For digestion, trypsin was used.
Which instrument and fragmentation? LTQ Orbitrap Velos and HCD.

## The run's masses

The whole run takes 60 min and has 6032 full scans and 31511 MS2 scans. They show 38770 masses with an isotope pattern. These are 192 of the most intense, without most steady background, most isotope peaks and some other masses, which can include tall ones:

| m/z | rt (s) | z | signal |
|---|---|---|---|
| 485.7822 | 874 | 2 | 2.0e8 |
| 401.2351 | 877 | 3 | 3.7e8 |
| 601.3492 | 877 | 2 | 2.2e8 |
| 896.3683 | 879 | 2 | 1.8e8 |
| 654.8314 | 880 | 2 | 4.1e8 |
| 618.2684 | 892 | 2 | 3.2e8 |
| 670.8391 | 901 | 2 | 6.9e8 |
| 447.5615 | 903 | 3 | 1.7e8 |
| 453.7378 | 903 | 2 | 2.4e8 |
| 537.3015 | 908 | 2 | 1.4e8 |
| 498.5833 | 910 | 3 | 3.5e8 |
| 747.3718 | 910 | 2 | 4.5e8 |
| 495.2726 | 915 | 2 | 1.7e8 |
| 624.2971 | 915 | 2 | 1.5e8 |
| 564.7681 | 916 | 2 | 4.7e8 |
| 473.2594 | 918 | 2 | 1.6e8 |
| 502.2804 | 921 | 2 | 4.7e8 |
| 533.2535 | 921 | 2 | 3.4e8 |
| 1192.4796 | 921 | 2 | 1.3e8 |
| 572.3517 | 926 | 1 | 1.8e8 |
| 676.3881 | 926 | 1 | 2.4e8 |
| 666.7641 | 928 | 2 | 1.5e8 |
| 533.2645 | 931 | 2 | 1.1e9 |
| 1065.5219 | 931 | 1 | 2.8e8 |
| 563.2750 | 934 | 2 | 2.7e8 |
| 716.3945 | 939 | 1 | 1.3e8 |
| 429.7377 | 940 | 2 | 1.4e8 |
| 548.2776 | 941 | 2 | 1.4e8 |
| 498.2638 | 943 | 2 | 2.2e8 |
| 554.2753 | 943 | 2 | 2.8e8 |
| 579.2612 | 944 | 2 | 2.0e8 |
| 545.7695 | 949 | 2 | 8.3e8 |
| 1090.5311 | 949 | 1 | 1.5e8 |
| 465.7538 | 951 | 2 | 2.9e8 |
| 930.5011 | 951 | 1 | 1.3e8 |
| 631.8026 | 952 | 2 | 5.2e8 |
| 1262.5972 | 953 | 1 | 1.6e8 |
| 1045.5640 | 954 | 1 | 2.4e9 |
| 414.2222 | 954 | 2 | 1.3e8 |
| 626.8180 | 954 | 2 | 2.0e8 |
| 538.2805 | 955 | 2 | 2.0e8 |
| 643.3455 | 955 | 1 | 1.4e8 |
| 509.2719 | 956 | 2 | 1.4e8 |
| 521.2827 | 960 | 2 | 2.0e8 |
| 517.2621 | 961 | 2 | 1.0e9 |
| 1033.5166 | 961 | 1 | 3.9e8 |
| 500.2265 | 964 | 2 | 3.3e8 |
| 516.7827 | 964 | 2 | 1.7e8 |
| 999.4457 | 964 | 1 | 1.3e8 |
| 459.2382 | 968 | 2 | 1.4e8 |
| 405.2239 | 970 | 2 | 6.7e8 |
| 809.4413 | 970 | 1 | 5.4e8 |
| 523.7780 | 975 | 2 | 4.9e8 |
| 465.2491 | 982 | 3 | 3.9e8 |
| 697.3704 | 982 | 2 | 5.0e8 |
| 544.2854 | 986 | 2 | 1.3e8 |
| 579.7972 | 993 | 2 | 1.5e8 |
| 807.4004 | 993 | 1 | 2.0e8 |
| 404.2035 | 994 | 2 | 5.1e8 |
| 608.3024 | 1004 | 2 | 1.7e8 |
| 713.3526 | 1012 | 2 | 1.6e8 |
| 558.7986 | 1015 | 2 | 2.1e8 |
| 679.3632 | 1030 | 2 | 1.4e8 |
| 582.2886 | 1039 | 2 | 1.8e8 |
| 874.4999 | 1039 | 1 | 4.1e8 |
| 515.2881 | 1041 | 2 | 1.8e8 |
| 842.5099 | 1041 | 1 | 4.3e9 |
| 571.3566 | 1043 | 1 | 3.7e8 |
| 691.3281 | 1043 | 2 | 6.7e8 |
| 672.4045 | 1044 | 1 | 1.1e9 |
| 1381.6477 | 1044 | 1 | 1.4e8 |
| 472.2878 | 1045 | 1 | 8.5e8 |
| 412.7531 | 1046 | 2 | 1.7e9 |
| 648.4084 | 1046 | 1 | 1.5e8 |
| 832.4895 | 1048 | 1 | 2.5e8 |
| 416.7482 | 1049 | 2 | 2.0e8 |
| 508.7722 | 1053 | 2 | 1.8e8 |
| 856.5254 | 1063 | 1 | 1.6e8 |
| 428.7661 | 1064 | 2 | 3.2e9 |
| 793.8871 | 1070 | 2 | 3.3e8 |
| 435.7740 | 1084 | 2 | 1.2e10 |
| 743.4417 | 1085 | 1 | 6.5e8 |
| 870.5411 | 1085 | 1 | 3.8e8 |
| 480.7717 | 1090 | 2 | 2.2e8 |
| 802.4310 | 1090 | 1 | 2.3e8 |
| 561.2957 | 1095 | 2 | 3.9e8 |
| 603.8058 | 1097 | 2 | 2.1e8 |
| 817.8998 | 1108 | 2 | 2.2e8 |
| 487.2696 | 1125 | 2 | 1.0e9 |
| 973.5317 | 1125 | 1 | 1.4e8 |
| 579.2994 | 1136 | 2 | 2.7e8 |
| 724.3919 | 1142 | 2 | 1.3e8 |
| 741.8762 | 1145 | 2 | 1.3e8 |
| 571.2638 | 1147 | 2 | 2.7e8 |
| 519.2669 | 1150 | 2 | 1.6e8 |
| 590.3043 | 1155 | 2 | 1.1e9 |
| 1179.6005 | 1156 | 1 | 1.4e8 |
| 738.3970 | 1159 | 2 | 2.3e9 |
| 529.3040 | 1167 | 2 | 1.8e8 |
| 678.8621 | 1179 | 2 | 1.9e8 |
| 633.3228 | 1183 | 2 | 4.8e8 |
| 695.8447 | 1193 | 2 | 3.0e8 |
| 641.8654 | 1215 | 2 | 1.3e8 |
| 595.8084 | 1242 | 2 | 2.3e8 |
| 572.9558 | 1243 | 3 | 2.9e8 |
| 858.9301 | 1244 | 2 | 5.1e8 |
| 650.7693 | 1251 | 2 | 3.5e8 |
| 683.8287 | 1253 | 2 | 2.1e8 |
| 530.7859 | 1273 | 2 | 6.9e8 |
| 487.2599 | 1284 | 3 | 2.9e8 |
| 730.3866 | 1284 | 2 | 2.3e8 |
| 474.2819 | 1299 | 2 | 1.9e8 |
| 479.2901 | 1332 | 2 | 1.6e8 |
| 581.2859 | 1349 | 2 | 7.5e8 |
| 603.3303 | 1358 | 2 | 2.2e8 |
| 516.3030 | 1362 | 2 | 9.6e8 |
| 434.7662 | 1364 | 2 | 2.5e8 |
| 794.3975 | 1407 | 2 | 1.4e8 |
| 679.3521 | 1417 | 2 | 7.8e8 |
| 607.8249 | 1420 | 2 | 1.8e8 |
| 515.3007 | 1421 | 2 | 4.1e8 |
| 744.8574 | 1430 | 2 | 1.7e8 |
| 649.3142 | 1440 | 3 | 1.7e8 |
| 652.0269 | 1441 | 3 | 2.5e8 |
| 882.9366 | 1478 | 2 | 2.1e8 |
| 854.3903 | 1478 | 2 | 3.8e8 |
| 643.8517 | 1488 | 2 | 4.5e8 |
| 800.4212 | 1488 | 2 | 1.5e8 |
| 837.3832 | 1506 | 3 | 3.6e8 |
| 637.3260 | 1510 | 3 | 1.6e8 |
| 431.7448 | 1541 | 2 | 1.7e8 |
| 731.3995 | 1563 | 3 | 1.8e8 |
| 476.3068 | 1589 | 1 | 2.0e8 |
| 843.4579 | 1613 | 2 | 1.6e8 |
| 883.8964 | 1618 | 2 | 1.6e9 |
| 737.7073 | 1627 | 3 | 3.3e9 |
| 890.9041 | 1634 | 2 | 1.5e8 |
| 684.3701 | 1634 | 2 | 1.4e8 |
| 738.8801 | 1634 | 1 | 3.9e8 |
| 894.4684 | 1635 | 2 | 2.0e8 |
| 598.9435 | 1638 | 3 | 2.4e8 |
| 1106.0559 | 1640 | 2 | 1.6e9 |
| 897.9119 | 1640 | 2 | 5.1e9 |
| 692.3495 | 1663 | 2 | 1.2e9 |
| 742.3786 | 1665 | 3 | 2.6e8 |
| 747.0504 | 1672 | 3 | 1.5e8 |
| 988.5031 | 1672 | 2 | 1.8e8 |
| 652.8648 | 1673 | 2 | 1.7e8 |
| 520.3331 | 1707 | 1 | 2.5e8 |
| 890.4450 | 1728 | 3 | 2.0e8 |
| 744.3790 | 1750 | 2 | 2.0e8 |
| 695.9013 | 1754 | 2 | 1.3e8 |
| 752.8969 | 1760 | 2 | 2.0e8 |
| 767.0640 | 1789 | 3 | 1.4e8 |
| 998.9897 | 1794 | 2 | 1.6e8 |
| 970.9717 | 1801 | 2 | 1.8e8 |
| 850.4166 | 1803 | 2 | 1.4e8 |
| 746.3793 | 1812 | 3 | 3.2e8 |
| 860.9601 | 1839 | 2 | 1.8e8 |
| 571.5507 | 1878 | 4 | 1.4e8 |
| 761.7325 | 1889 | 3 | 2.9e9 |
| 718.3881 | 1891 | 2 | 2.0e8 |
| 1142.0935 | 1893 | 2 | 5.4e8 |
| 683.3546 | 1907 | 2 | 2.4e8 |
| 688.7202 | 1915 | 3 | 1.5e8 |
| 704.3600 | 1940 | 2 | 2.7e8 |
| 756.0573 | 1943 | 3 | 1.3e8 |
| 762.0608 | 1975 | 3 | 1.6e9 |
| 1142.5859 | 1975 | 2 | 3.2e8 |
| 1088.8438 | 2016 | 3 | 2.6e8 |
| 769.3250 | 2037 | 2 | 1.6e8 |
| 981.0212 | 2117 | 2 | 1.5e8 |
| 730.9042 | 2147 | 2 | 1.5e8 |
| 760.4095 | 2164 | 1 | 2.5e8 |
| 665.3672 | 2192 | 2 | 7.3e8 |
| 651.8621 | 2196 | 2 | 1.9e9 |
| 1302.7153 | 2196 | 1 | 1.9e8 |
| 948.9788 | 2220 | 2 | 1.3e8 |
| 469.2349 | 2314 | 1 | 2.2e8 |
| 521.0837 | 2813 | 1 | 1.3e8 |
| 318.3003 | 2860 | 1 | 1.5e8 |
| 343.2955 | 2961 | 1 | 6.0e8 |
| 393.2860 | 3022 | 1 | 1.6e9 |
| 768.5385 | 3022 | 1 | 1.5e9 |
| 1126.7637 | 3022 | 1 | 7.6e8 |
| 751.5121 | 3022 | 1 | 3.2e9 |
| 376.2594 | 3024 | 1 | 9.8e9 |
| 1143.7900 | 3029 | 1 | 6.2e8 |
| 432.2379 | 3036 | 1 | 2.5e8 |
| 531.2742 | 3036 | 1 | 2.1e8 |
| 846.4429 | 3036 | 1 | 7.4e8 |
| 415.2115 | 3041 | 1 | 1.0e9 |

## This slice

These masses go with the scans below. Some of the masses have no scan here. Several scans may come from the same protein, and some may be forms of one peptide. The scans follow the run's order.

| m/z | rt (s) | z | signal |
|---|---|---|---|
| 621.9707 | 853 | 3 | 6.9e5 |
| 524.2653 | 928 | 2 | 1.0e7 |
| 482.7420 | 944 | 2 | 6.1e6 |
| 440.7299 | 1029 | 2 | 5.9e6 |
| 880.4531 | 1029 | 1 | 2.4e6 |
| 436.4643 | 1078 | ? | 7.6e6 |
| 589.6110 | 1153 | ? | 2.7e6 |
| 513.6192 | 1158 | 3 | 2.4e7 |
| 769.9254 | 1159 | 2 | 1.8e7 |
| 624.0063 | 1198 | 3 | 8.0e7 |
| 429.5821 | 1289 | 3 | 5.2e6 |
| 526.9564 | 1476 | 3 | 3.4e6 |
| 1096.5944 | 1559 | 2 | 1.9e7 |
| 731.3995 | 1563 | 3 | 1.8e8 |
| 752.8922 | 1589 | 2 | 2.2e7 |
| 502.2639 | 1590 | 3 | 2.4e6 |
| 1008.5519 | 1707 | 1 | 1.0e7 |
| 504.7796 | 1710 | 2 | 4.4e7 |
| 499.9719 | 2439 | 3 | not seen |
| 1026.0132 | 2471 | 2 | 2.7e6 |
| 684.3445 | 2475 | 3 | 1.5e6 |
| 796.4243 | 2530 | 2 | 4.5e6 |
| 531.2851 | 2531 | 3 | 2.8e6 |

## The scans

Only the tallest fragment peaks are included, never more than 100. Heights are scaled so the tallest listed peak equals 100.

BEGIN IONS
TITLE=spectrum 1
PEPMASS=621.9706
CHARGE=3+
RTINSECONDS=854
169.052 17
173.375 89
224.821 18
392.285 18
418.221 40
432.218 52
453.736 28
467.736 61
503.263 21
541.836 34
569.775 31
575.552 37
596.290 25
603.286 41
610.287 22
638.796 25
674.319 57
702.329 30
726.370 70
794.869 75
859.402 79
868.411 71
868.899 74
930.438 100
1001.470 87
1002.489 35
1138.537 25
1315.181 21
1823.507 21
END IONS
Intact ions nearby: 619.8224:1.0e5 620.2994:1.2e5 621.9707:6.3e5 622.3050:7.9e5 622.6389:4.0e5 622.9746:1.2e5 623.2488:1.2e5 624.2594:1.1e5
Call: KFGQGAHHAAGQAGNEAGR (0.99)
Interpreted peaks: 432.218: y4, 603.286: y6, 674.319: y7, 859.402: y9, 930.438: y10, 1001.470: y11, 1138.537: y12, 569.775: y12 2+, 702.329: y15 2+, 794.869: y17 2+, 868.411: y18 2+, 726.370: b7, 467.736: b9 2+, 503.263: b10 2+

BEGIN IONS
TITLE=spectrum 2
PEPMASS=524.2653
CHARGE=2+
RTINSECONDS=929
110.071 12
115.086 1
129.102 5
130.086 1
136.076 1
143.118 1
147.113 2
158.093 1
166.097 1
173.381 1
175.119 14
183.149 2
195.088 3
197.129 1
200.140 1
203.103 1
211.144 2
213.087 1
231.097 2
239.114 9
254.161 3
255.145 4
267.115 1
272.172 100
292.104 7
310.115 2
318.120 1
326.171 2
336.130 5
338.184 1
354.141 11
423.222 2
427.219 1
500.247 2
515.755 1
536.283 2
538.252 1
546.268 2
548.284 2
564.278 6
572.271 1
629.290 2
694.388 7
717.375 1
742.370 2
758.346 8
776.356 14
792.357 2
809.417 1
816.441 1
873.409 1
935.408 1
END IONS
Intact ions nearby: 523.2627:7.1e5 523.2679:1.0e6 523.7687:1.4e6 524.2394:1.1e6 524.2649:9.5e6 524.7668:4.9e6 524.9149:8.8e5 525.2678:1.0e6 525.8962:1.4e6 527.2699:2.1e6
Call: HTEPVPDPR (0.95)
Interpreted peaks: 175.119: y1, 272.172: y2, 809.417: y7, 239.114: b2, 564.278: b5, 776.356: b7, 873.409: b8, 158.093: y1-NH3, 254.161: y2-H2O, 255.145: y2-NH3, 546.268: b5-H2O, 758.346: b7-H2O, 536.283: a5, 515.755: parent-NH3 2+, 197.129: int. PV, 203.103: int. TE-CO, 213.087: int. PD, 231.097: int. TE, 326.171: int. EPV, 423.222: int. EPVP, 427.219: int. TEPV, 110.071: imm(H)

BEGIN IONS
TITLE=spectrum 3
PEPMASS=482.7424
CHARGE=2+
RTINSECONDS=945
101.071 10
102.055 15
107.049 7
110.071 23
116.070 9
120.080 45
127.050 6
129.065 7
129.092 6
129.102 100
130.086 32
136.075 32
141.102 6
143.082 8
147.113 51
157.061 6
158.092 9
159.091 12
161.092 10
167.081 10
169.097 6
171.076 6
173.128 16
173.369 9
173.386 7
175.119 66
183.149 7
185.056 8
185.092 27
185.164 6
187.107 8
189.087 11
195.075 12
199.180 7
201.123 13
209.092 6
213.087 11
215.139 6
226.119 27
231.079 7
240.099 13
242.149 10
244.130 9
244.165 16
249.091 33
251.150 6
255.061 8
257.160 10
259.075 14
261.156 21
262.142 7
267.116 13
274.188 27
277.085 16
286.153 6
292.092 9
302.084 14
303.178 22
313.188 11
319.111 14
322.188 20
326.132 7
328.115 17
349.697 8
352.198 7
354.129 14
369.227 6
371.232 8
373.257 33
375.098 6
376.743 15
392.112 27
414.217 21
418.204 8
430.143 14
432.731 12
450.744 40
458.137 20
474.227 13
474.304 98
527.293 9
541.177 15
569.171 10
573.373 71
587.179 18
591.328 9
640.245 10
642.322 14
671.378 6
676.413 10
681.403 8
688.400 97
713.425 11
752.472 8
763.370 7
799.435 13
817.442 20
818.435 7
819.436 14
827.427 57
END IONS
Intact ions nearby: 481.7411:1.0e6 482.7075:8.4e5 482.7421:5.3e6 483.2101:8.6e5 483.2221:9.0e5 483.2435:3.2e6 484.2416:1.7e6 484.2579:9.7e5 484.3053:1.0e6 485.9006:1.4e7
Call: EM[Oxidation]DLSVVR (0.95)
Interpreted peaks: 175.119: y1, 274.188: y2, 373.257: y3, 573.373: y5, 688.400: y6, 277.085: b2, 392.112: b3, 158.092: y1-NH3, 257.160: y2-NH3, 671.378: y6-NH3, 213.087: b2-CH4SO, 259.075: b2-H2O, 328.115: b3-CH4SO, 102.055: a1, 249.091: a2, 450.744: parent-CH4SO 2+, 474.227: parent-NH3 2+

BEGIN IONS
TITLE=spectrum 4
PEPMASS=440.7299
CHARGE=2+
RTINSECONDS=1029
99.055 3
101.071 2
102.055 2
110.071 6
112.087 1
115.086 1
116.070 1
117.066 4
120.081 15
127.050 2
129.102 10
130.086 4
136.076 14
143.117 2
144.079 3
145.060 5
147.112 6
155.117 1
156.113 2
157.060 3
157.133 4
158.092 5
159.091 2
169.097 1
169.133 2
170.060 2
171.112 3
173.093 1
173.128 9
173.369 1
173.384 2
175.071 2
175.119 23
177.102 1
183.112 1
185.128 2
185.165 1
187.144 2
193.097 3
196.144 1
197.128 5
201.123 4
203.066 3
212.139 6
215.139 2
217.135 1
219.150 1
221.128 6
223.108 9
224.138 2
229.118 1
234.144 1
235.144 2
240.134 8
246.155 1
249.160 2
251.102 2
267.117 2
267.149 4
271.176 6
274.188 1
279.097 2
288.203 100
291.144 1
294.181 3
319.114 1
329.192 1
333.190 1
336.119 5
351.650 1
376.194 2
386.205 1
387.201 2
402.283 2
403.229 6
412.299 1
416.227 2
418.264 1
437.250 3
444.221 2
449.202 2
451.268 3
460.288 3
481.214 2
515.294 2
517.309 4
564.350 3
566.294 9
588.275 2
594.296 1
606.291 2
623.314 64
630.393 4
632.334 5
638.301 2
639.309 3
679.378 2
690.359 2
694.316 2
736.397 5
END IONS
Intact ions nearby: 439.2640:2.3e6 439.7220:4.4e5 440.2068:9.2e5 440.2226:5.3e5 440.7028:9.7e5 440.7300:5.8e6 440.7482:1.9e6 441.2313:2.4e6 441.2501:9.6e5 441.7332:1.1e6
Call: KEGYDLR (0.98)
Interpreted peaks: 175.119: y1, 288.203: y2, 403.229: y3, 566.294: y4, 623.314: y5, 158.092: y1-NH3, 271.176: y2-NH3, 386.205: y3-NH3, 606.291: y5-NH3, 240.134: b2-H2O, 201.123: int. DL-CO, 229.118: int. DL, 251.102: int. YD-CO, 279.097: int. YD, 336.119: int. GYD, 449.202: int. GYDL, 102.055: imm(E), 112.087: imm(R-NH3), 136.076: imm(Y)

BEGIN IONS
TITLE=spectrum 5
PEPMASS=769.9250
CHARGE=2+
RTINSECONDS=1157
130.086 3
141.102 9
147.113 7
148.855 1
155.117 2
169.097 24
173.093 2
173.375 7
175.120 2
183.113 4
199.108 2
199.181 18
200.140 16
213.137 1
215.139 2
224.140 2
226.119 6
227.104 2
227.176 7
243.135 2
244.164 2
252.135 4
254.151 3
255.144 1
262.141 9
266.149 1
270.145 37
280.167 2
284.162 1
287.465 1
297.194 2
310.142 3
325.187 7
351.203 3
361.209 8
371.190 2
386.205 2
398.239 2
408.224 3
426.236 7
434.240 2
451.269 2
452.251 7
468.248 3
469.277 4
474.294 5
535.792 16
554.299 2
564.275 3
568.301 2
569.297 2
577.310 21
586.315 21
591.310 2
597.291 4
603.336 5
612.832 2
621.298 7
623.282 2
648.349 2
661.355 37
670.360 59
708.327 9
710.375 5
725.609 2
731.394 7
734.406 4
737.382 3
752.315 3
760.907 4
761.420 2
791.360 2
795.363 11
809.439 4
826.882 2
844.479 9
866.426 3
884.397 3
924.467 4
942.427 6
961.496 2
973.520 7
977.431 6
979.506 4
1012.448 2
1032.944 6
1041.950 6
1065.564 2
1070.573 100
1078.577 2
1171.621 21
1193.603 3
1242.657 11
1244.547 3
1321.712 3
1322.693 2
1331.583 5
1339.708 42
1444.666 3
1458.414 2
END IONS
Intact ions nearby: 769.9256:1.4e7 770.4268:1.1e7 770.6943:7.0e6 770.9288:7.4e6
Call: AKPATPEIQEIVDK (0.99)
Interpreted peaks: 147.113: y1, 262.141: y2, 361.209: y3, 474.294: y4, 603.336: y5, 731.394: y6, 844.479: y7, 973.520: y8, 1070.573: y9, 535.792: y9 2+, 1171.621: y10, 586.315: y10 2+, 1242.657: y11, 1339.708: y12, 670.360: y12 2+, 734.406: y13 2+, 200.140: b2, 297.194: b3, 469.277: b5, 1065.564: b10, 130.086: y1-NH3, 577.310: y10-H2O 2+, 612.832: y11-H2O 2+, 1321.712: y12-H2O, 1322.693: y12-NH3, 661.355: y12-H2O 2+, 183.113: b2-NH3, 280.167: b3-NH3, 351.203: b4-NH3, 451.269: b5-H2O, 452.251: b5-NH3, 761.420: parent-NH3 2+, 141.102: int. PA-CO, 169.097: int. PA, 173.093: int. AT, 199.108: int. TP, 215.139: int. EI-CO, 227.104: int. PE, 243.135: int. EI, 252.135: int. PAT-H2O, 270.145: int. PAT, 371.190: int. EIQ, 398.239: int. KPAT, 468.248: int. PEIQ, 597.291: int. PEIQE, 710.375: int. PEIQEI

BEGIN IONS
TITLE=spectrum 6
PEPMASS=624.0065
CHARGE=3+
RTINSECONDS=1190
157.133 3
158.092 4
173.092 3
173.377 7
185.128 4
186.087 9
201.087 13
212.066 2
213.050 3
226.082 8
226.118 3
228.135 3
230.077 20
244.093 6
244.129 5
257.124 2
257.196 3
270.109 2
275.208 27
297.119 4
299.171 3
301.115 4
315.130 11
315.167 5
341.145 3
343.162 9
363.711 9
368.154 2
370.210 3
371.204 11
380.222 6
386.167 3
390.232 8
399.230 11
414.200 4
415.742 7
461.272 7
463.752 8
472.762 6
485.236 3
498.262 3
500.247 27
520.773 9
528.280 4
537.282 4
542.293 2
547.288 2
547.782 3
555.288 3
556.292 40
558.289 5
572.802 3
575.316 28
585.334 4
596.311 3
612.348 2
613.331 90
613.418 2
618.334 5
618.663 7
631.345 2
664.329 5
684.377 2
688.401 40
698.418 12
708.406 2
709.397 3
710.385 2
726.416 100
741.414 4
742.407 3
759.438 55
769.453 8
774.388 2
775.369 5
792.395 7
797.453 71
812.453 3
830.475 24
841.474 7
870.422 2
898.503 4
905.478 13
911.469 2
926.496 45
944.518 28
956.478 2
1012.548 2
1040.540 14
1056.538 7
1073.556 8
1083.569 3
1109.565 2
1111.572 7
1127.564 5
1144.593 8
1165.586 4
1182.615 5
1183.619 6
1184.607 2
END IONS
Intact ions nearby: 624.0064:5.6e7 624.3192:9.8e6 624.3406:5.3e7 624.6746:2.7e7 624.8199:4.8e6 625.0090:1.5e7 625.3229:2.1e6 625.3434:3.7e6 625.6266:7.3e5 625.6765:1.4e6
Call: unknown

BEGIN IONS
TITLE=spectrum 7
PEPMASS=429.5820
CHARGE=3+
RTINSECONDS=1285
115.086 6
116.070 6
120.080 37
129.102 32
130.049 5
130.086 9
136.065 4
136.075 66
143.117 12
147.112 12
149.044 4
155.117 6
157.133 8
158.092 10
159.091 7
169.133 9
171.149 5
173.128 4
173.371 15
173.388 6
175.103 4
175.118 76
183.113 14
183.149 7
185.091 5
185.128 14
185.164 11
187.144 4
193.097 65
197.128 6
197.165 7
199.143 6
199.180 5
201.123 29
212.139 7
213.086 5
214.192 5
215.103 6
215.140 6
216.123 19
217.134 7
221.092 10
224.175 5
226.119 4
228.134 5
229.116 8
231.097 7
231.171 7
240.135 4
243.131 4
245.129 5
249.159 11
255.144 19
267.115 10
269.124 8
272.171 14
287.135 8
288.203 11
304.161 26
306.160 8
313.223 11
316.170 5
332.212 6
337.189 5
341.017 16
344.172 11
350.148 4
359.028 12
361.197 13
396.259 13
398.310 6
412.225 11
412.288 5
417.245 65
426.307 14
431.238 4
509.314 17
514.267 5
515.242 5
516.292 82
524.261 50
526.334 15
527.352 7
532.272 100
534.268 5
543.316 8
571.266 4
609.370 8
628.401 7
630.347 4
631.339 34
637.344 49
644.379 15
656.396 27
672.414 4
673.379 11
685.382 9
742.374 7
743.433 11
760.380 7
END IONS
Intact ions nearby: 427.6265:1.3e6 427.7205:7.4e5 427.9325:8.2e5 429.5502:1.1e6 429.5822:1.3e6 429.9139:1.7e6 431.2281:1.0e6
Call: unassigned

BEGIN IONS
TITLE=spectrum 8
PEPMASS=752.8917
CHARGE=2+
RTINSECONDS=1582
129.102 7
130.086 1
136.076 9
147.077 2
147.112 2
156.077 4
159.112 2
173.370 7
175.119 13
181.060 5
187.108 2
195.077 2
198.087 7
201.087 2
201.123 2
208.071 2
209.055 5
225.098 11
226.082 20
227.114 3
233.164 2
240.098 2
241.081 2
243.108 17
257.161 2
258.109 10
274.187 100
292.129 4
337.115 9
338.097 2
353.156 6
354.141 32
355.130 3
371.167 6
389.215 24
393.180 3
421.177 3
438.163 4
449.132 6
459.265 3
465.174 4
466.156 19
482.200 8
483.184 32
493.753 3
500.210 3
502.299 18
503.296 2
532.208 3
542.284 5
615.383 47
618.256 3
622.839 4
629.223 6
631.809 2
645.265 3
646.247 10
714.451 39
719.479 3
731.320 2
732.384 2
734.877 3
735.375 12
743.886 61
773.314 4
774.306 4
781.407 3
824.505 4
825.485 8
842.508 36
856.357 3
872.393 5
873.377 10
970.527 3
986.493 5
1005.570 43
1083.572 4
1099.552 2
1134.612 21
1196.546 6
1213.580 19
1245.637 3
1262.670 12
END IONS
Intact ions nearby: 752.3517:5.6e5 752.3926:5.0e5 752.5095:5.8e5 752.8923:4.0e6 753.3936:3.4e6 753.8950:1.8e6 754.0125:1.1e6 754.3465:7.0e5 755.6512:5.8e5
Call: QNQEYQVLLDVR (0.99)
Interpreted peaks: 175.119: y1, 274.187: y2, 389.215: y3, 502.299: y4, 615.383: y5, 714.451: y6, 842.508: y7, 1005.570: y8, 1134.612: y9, 1262.670: y10, 243.108: b2, 371.167: b3, 500.210: b4, 257.161: y2-NH3, 824.505: y7-H2O, 825.485: y7-NH3, 1245.637: y10-NH3, 622.839: y10-H2O 2+, 225.098: b2-H2O, 226.082: b2-NH3, 353.156: b3-H2O, 354.141: b3-NH3, 482.200: b4-H2O, 483.184: b4-NH3, 645.265: b5-H2O, 646.247: b5-NH3, 773.314: b6-H2O, 774.306: b6-NH3, 872.393: b7-H2O, 873.377: b7-NH3, 1099.552: b9-NH3, 1213.580: b10-H2O, 743.886: parent-H2O 2+, 240.098: int. QE-H2O, 258.109: int. QE, 292.129: int. YQ, 136.076: imm(Y)

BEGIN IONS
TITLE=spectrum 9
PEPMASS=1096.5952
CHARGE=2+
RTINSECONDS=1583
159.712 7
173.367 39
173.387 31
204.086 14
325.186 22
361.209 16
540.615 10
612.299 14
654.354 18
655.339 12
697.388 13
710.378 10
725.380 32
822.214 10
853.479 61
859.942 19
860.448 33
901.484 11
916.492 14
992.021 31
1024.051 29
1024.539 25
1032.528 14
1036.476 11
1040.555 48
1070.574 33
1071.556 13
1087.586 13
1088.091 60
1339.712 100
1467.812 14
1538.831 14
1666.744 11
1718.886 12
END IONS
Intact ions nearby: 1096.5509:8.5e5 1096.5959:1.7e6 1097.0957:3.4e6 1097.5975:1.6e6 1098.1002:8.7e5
Against scan 5, the neutral mass is about 653.34 Da heavier. Shared peaks include scan 5's y3, y9 and y12. Moved by the same mass: scan 5's b2 to 853.479 (b9 here), b10 to 1718.886 (b17 here).
Call: IPGGLSEAKPATPEIQEIVDK (0.90)
Interpreted peaks: 361.209: y3, 1070.574: y9, 1339.712: y12, 1467.812: y13, 1538.831: y14, 325.186: b4, 654.354: b7, 725.380: b8, 853.479: b9, 1718.886: b17, 859.942: b17 2+, 916.492: b18 2+, 697.388: a8, 1087.586: parent-H2O 2+, 1088.091: parent-NH3 2+, 860.448: b17 2+ 13C

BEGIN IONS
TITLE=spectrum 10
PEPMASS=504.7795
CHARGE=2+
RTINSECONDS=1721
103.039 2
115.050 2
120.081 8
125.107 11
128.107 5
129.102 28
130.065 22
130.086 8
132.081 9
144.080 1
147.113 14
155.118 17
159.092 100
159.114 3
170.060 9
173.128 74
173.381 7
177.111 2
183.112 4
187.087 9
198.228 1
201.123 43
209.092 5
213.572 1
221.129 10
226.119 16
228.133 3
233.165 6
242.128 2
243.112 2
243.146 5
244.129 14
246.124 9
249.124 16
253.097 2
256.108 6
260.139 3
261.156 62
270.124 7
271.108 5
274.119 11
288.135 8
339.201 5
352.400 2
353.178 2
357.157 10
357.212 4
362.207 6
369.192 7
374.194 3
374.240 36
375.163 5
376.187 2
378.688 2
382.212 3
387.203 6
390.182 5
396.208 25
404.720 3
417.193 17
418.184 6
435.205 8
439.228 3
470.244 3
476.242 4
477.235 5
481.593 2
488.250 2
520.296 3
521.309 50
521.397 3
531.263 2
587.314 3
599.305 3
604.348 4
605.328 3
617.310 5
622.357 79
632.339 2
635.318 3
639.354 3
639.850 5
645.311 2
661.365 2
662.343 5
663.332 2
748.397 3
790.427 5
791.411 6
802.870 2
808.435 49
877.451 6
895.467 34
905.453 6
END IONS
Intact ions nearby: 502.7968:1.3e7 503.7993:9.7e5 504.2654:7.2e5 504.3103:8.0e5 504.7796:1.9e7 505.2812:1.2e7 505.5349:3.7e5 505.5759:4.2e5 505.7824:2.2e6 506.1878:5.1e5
Call: LSWTFLNK (0.99)
Interpreted peaks: 147.113: y1, 261.156: y2, 374.240: y3, 521.309: y4, 622.357: y5, 808.435: y6, 404.720: y6 2+, 895.467: y7, 201.123: b2, 387.203: b3, 488.250: b4, 635.318: b5, 748.397: b6, 129.102: y1-H2O, 130.086: y1-NH3, 243.146: y2-H2O, 244.129: y2-NH3, 357.212: y3-NH3, 604.348: y5-H2O, 605.328: y5-NH3, 790.427: y6-H2O, 791.411: y6-NH3, 396.208: y6-NH3 2+, 877.451: y7-H2O, 439.228: y7-H2O 2+, 183.112: b2-H2O, 369.192: b3-H2O, 470.244: b4-H2O, 617.310: b5-H2O, 173.128: a2, 221.129: int. TF-CO, 228.133: int. LN, 246.124: int. SW-CO, 249.124: int. TF, 256.108: int. SW-H2O, 260.139: int. WT-CO, 270.124: int. WT-H2O, 274.119: int. SW, 288.135: int. WT, 357.157: int. SWT-H2O, 362.207: int. TFL, 375.163: int. SWT, 417.193: int. WTF-H2O, 435.205: int. WTF, 120.081: imm(F), 159.092: imm(W)

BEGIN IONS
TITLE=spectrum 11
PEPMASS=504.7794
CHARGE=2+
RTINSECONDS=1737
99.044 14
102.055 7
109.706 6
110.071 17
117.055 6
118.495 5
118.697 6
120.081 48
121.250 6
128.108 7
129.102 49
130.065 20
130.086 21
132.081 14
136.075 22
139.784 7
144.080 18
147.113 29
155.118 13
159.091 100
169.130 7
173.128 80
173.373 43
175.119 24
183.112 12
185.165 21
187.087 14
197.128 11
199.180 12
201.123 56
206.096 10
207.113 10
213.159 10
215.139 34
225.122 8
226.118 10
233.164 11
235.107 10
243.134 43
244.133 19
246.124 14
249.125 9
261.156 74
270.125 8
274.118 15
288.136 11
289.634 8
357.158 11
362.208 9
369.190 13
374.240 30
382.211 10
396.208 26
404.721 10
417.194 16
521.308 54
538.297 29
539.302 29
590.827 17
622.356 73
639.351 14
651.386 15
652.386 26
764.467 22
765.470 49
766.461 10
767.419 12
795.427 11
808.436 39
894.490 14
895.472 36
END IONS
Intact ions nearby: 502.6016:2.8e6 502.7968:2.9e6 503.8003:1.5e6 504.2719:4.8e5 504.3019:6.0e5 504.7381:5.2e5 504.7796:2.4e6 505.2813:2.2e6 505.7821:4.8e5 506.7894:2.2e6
Same precursor as scan 10 and at about the same time. Shared peaks include that scan's y1, y2, y3, y4, y5, y6, y6 2+ and y7.
Call: LSWTFLNK (0.99)
Interpreted peaks: 147.113: y1, 261.156: y2, 374.240: y3, 521.308: y4, 622.356: y5, 808.436: y6, 404.721: y6 2+, 895.472: y7, 201.123: b2, 129.102: y1-H2O, 130.086: y1-NH3, 244.133: y2-NH3, 396.208: y6-NH3 2+, 183.112: b2-H2O, 369.190: b3-H2O, 173.128: a2, 246.124: int. SW-CO, 249.125: int. TF, 270.125: int. WT-H2O, 274.118: int. SW, 288.136: int. WT, 362.208: int. TFL, 120.081: imm(F), 159.091: imm(W)

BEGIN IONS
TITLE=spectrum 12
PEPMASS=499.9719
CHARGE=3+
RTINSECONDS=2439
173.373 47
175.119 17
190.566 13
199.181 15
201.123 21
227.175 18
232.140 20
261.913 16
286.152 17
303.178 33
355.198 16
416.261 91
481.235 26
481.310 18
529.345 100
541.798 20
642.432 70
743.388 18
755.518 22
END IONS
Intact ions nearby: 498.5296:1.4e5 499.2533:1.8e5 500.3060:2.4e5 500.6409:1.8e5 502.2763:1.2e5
Call: ELIKDGSLLIGALR (0.90)
Interpreted peaks: 175.119: y1, 416.261: y4, 529.345: y5, 642.432: y6, 755.518: y7, 743.388: b7, 199.181: int. LI-CO, 201.123: int. SL, 227.175: int. LI

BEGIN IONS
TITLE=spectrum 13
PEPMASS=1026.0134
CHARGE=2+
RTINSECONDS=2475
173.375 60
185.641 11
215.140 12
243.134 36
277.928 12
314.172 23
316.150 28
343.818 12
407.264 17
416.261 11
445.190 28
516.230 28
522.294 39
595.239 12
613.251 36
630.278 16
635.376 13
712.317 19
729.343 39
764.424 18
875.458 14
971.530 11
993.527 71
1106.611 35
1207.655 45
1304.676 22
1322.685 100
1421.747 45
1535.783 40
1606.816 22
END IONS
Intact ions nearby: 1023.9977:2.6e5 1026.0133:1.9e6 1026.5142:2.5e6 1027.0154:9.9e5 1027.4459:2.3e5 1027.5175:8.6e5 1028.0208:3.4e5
Call: SDLEANVDTLTQEIDFLK (0.99)
Interpreted peaks: 407.264: y3, 522.294: y4, 635.376: y5, 764.424: y6, 993.527: y8, 1106.611: y9, 1207.655: y10, 1322.685: y11, 1421.747: y12, 1535.783: y13, 1606.816: y14, 316.150: b3, 445.190: b4, 516.230: b5, 630.278: b6, 729.343: b7, 875.458: y7-NH3, 1304.676: y11-H2O, 613.251: b6-NH3, 712.317: b7-NH3, 215.140: int. TL, 243.134: int. LE, 314.172: int. LEA

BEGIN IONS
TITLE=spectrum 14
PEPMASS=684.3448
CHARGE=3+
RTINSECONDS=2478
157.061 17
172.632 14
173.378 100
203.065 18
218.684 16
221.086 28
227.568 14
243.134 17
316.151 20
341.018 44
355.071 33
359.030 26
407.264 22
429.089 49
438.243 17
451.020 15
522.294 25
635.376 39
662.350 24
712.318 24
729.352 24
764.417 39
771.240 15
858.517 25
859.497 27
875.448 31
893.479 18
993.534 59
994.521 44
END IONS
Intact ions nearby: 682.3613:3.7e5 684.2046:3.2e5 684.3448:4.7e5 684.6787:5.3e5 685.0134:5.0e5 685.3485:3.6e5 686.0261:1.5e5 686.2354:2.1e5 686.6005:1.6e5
Same neutral mass as scan 13, at another charge and at about the same time. Recurring here: that scan's b3, b7, y3, y4, y5, y6 and y8.
Call: SDLEANVDTLTQEIDFLK (0.90)
Interpreted peaks: 407.264: y3, 522.294: y4, 635.376: y5, 764.417: y6, 993.534: y8, 203.065: b2, 316.151: b3, 729.352: b7, 875.448: y7-NH3, 712.318: b7-NH3

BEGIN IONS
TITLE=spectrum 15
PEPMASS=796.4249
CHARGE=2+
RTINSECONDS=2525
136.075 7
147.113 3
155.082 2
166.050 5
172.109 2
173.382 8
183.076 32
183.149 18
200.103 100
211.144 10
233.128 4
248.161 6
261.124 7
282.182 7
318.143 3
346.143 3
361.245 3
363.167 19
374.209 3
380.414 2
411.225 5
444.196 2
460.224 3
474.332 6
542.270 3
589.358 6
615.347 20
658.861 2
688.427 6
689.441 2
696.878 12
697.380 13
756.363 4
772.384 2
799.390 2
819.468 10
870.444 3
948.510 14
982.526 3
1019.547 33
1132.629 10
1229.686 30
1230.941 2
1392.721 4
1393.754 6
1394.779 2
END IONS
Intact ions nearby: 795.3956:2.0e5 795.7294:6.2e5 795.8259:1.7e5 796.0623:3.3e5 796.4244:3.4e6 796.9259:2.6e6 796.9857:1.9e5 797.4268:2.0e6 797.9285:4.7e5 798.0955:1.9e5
Call: AQYPIADLVKMLTE (0.90)
Interpreted peaks: 948.510: y8, 1019.547: y9, 1132.629: y10, 1229.686: y11, 615.347: y11 2+, 696.878: y12 2+, 200.103: b2, 363.167: b3, 460.224: b4, 183.076: b2-NH3, 346.143: b3-NH3, 172.109: a2, 183.149: int. PI-CO, 211.144: int. PI, 233.128: int. YP-CO, 261.124: int. YP, 282.182: int. PIA, 374.209: int. YPI, 136.075: imm(Y), 697.380: y12 2+ 13C

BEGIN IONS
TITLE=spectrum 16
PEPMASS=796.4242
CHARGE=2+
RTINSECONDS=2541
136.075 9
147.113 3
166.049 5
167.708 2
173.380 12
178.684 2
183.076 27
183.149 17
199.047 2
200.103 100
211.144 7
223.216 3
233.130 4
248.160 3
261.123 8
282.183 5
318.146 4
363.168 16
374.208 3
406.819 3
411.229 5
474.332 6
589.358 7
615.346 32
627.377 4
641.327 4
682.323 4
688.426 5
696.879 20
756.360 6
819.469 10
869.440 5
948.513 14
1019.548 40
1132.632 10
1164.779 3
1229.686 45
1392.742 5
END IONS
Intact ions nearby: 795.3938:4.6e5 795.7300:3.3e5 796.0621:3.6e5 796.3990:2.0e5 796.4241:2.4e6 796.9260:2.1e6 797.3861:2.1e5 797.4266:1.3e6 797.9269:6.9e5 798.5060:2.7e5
Same precursor as scan 15 and at about the same time. Recurring here: that scan's b2, b3, y8, y9, y10, y11, y11 2+ and y12 2+.
Call: AQYPIADLVKMLTE (0.90)
Interpreted peaks: 948.513: y8, 1019.548: y9, 1132.632: y10, 1229.686: y11, 615.346: y11 2+, 1392.742: y12, 696.879: y12 2+, 200.103: b2, 363.168: b3, 183.076: b2-NH3, 183.149: int. PI-CO, 211.144: int. PI, 233.130: int. YP-CO, 261.123: int. YP, 282.183: int. PIA, 374.208: int. YPI, 136.075: imm(Y)

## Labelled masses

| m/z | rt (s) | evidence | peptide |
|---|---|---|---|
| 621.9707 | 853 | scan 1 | KFGQGAHHAAGQAGNEAGR |
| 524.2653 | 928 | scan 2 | HTEPVPDPR |
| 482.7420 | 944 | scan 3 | EM[Oxidation]DLSVVR |
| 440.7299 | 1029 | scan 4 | KEGYDLR |
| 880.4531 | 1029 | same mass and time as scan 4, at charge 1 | KEGYDLR |
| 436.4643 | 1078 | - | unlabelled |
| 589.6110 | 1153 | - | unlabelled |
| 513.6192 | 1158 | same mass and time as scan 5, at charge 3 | AKPATPEIQEIVDK |
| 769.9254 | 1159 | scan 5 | AKPATPEIQEIVDK |
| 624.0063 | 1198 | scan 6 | unlabelled |
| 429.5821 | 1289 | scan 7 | unlabelled |
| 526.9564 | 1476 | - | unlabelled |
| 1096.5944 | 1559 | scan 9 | IPGGLSEAKPATPEIQEIVDK |
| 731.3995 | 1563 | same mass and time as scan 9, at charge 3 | IPGGLSEAKPATPEIQEIVDK |
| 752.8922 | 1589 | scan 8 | QNQEYQVLLDVR |
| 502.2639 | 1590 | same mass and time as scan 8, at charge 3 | QNQEYQVLLDVR |
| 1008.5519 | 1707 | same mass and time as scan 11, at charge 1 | LSWTFLNK |
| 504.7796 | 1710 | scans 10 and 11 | LSWTFLNK |
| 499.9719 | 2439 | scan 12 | ELIKDGSLLIGALR |
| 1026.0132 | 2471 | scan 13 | SDLEANVDTLTQEIDFLK |
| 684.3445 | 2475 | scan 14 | SDLEANVDTLTQEIDFLK |
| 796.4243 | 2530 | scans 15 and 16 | AQYPIADLVKMLTE |
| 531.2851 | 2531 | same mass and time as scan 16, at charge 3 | AQYPIADLVKMLTE |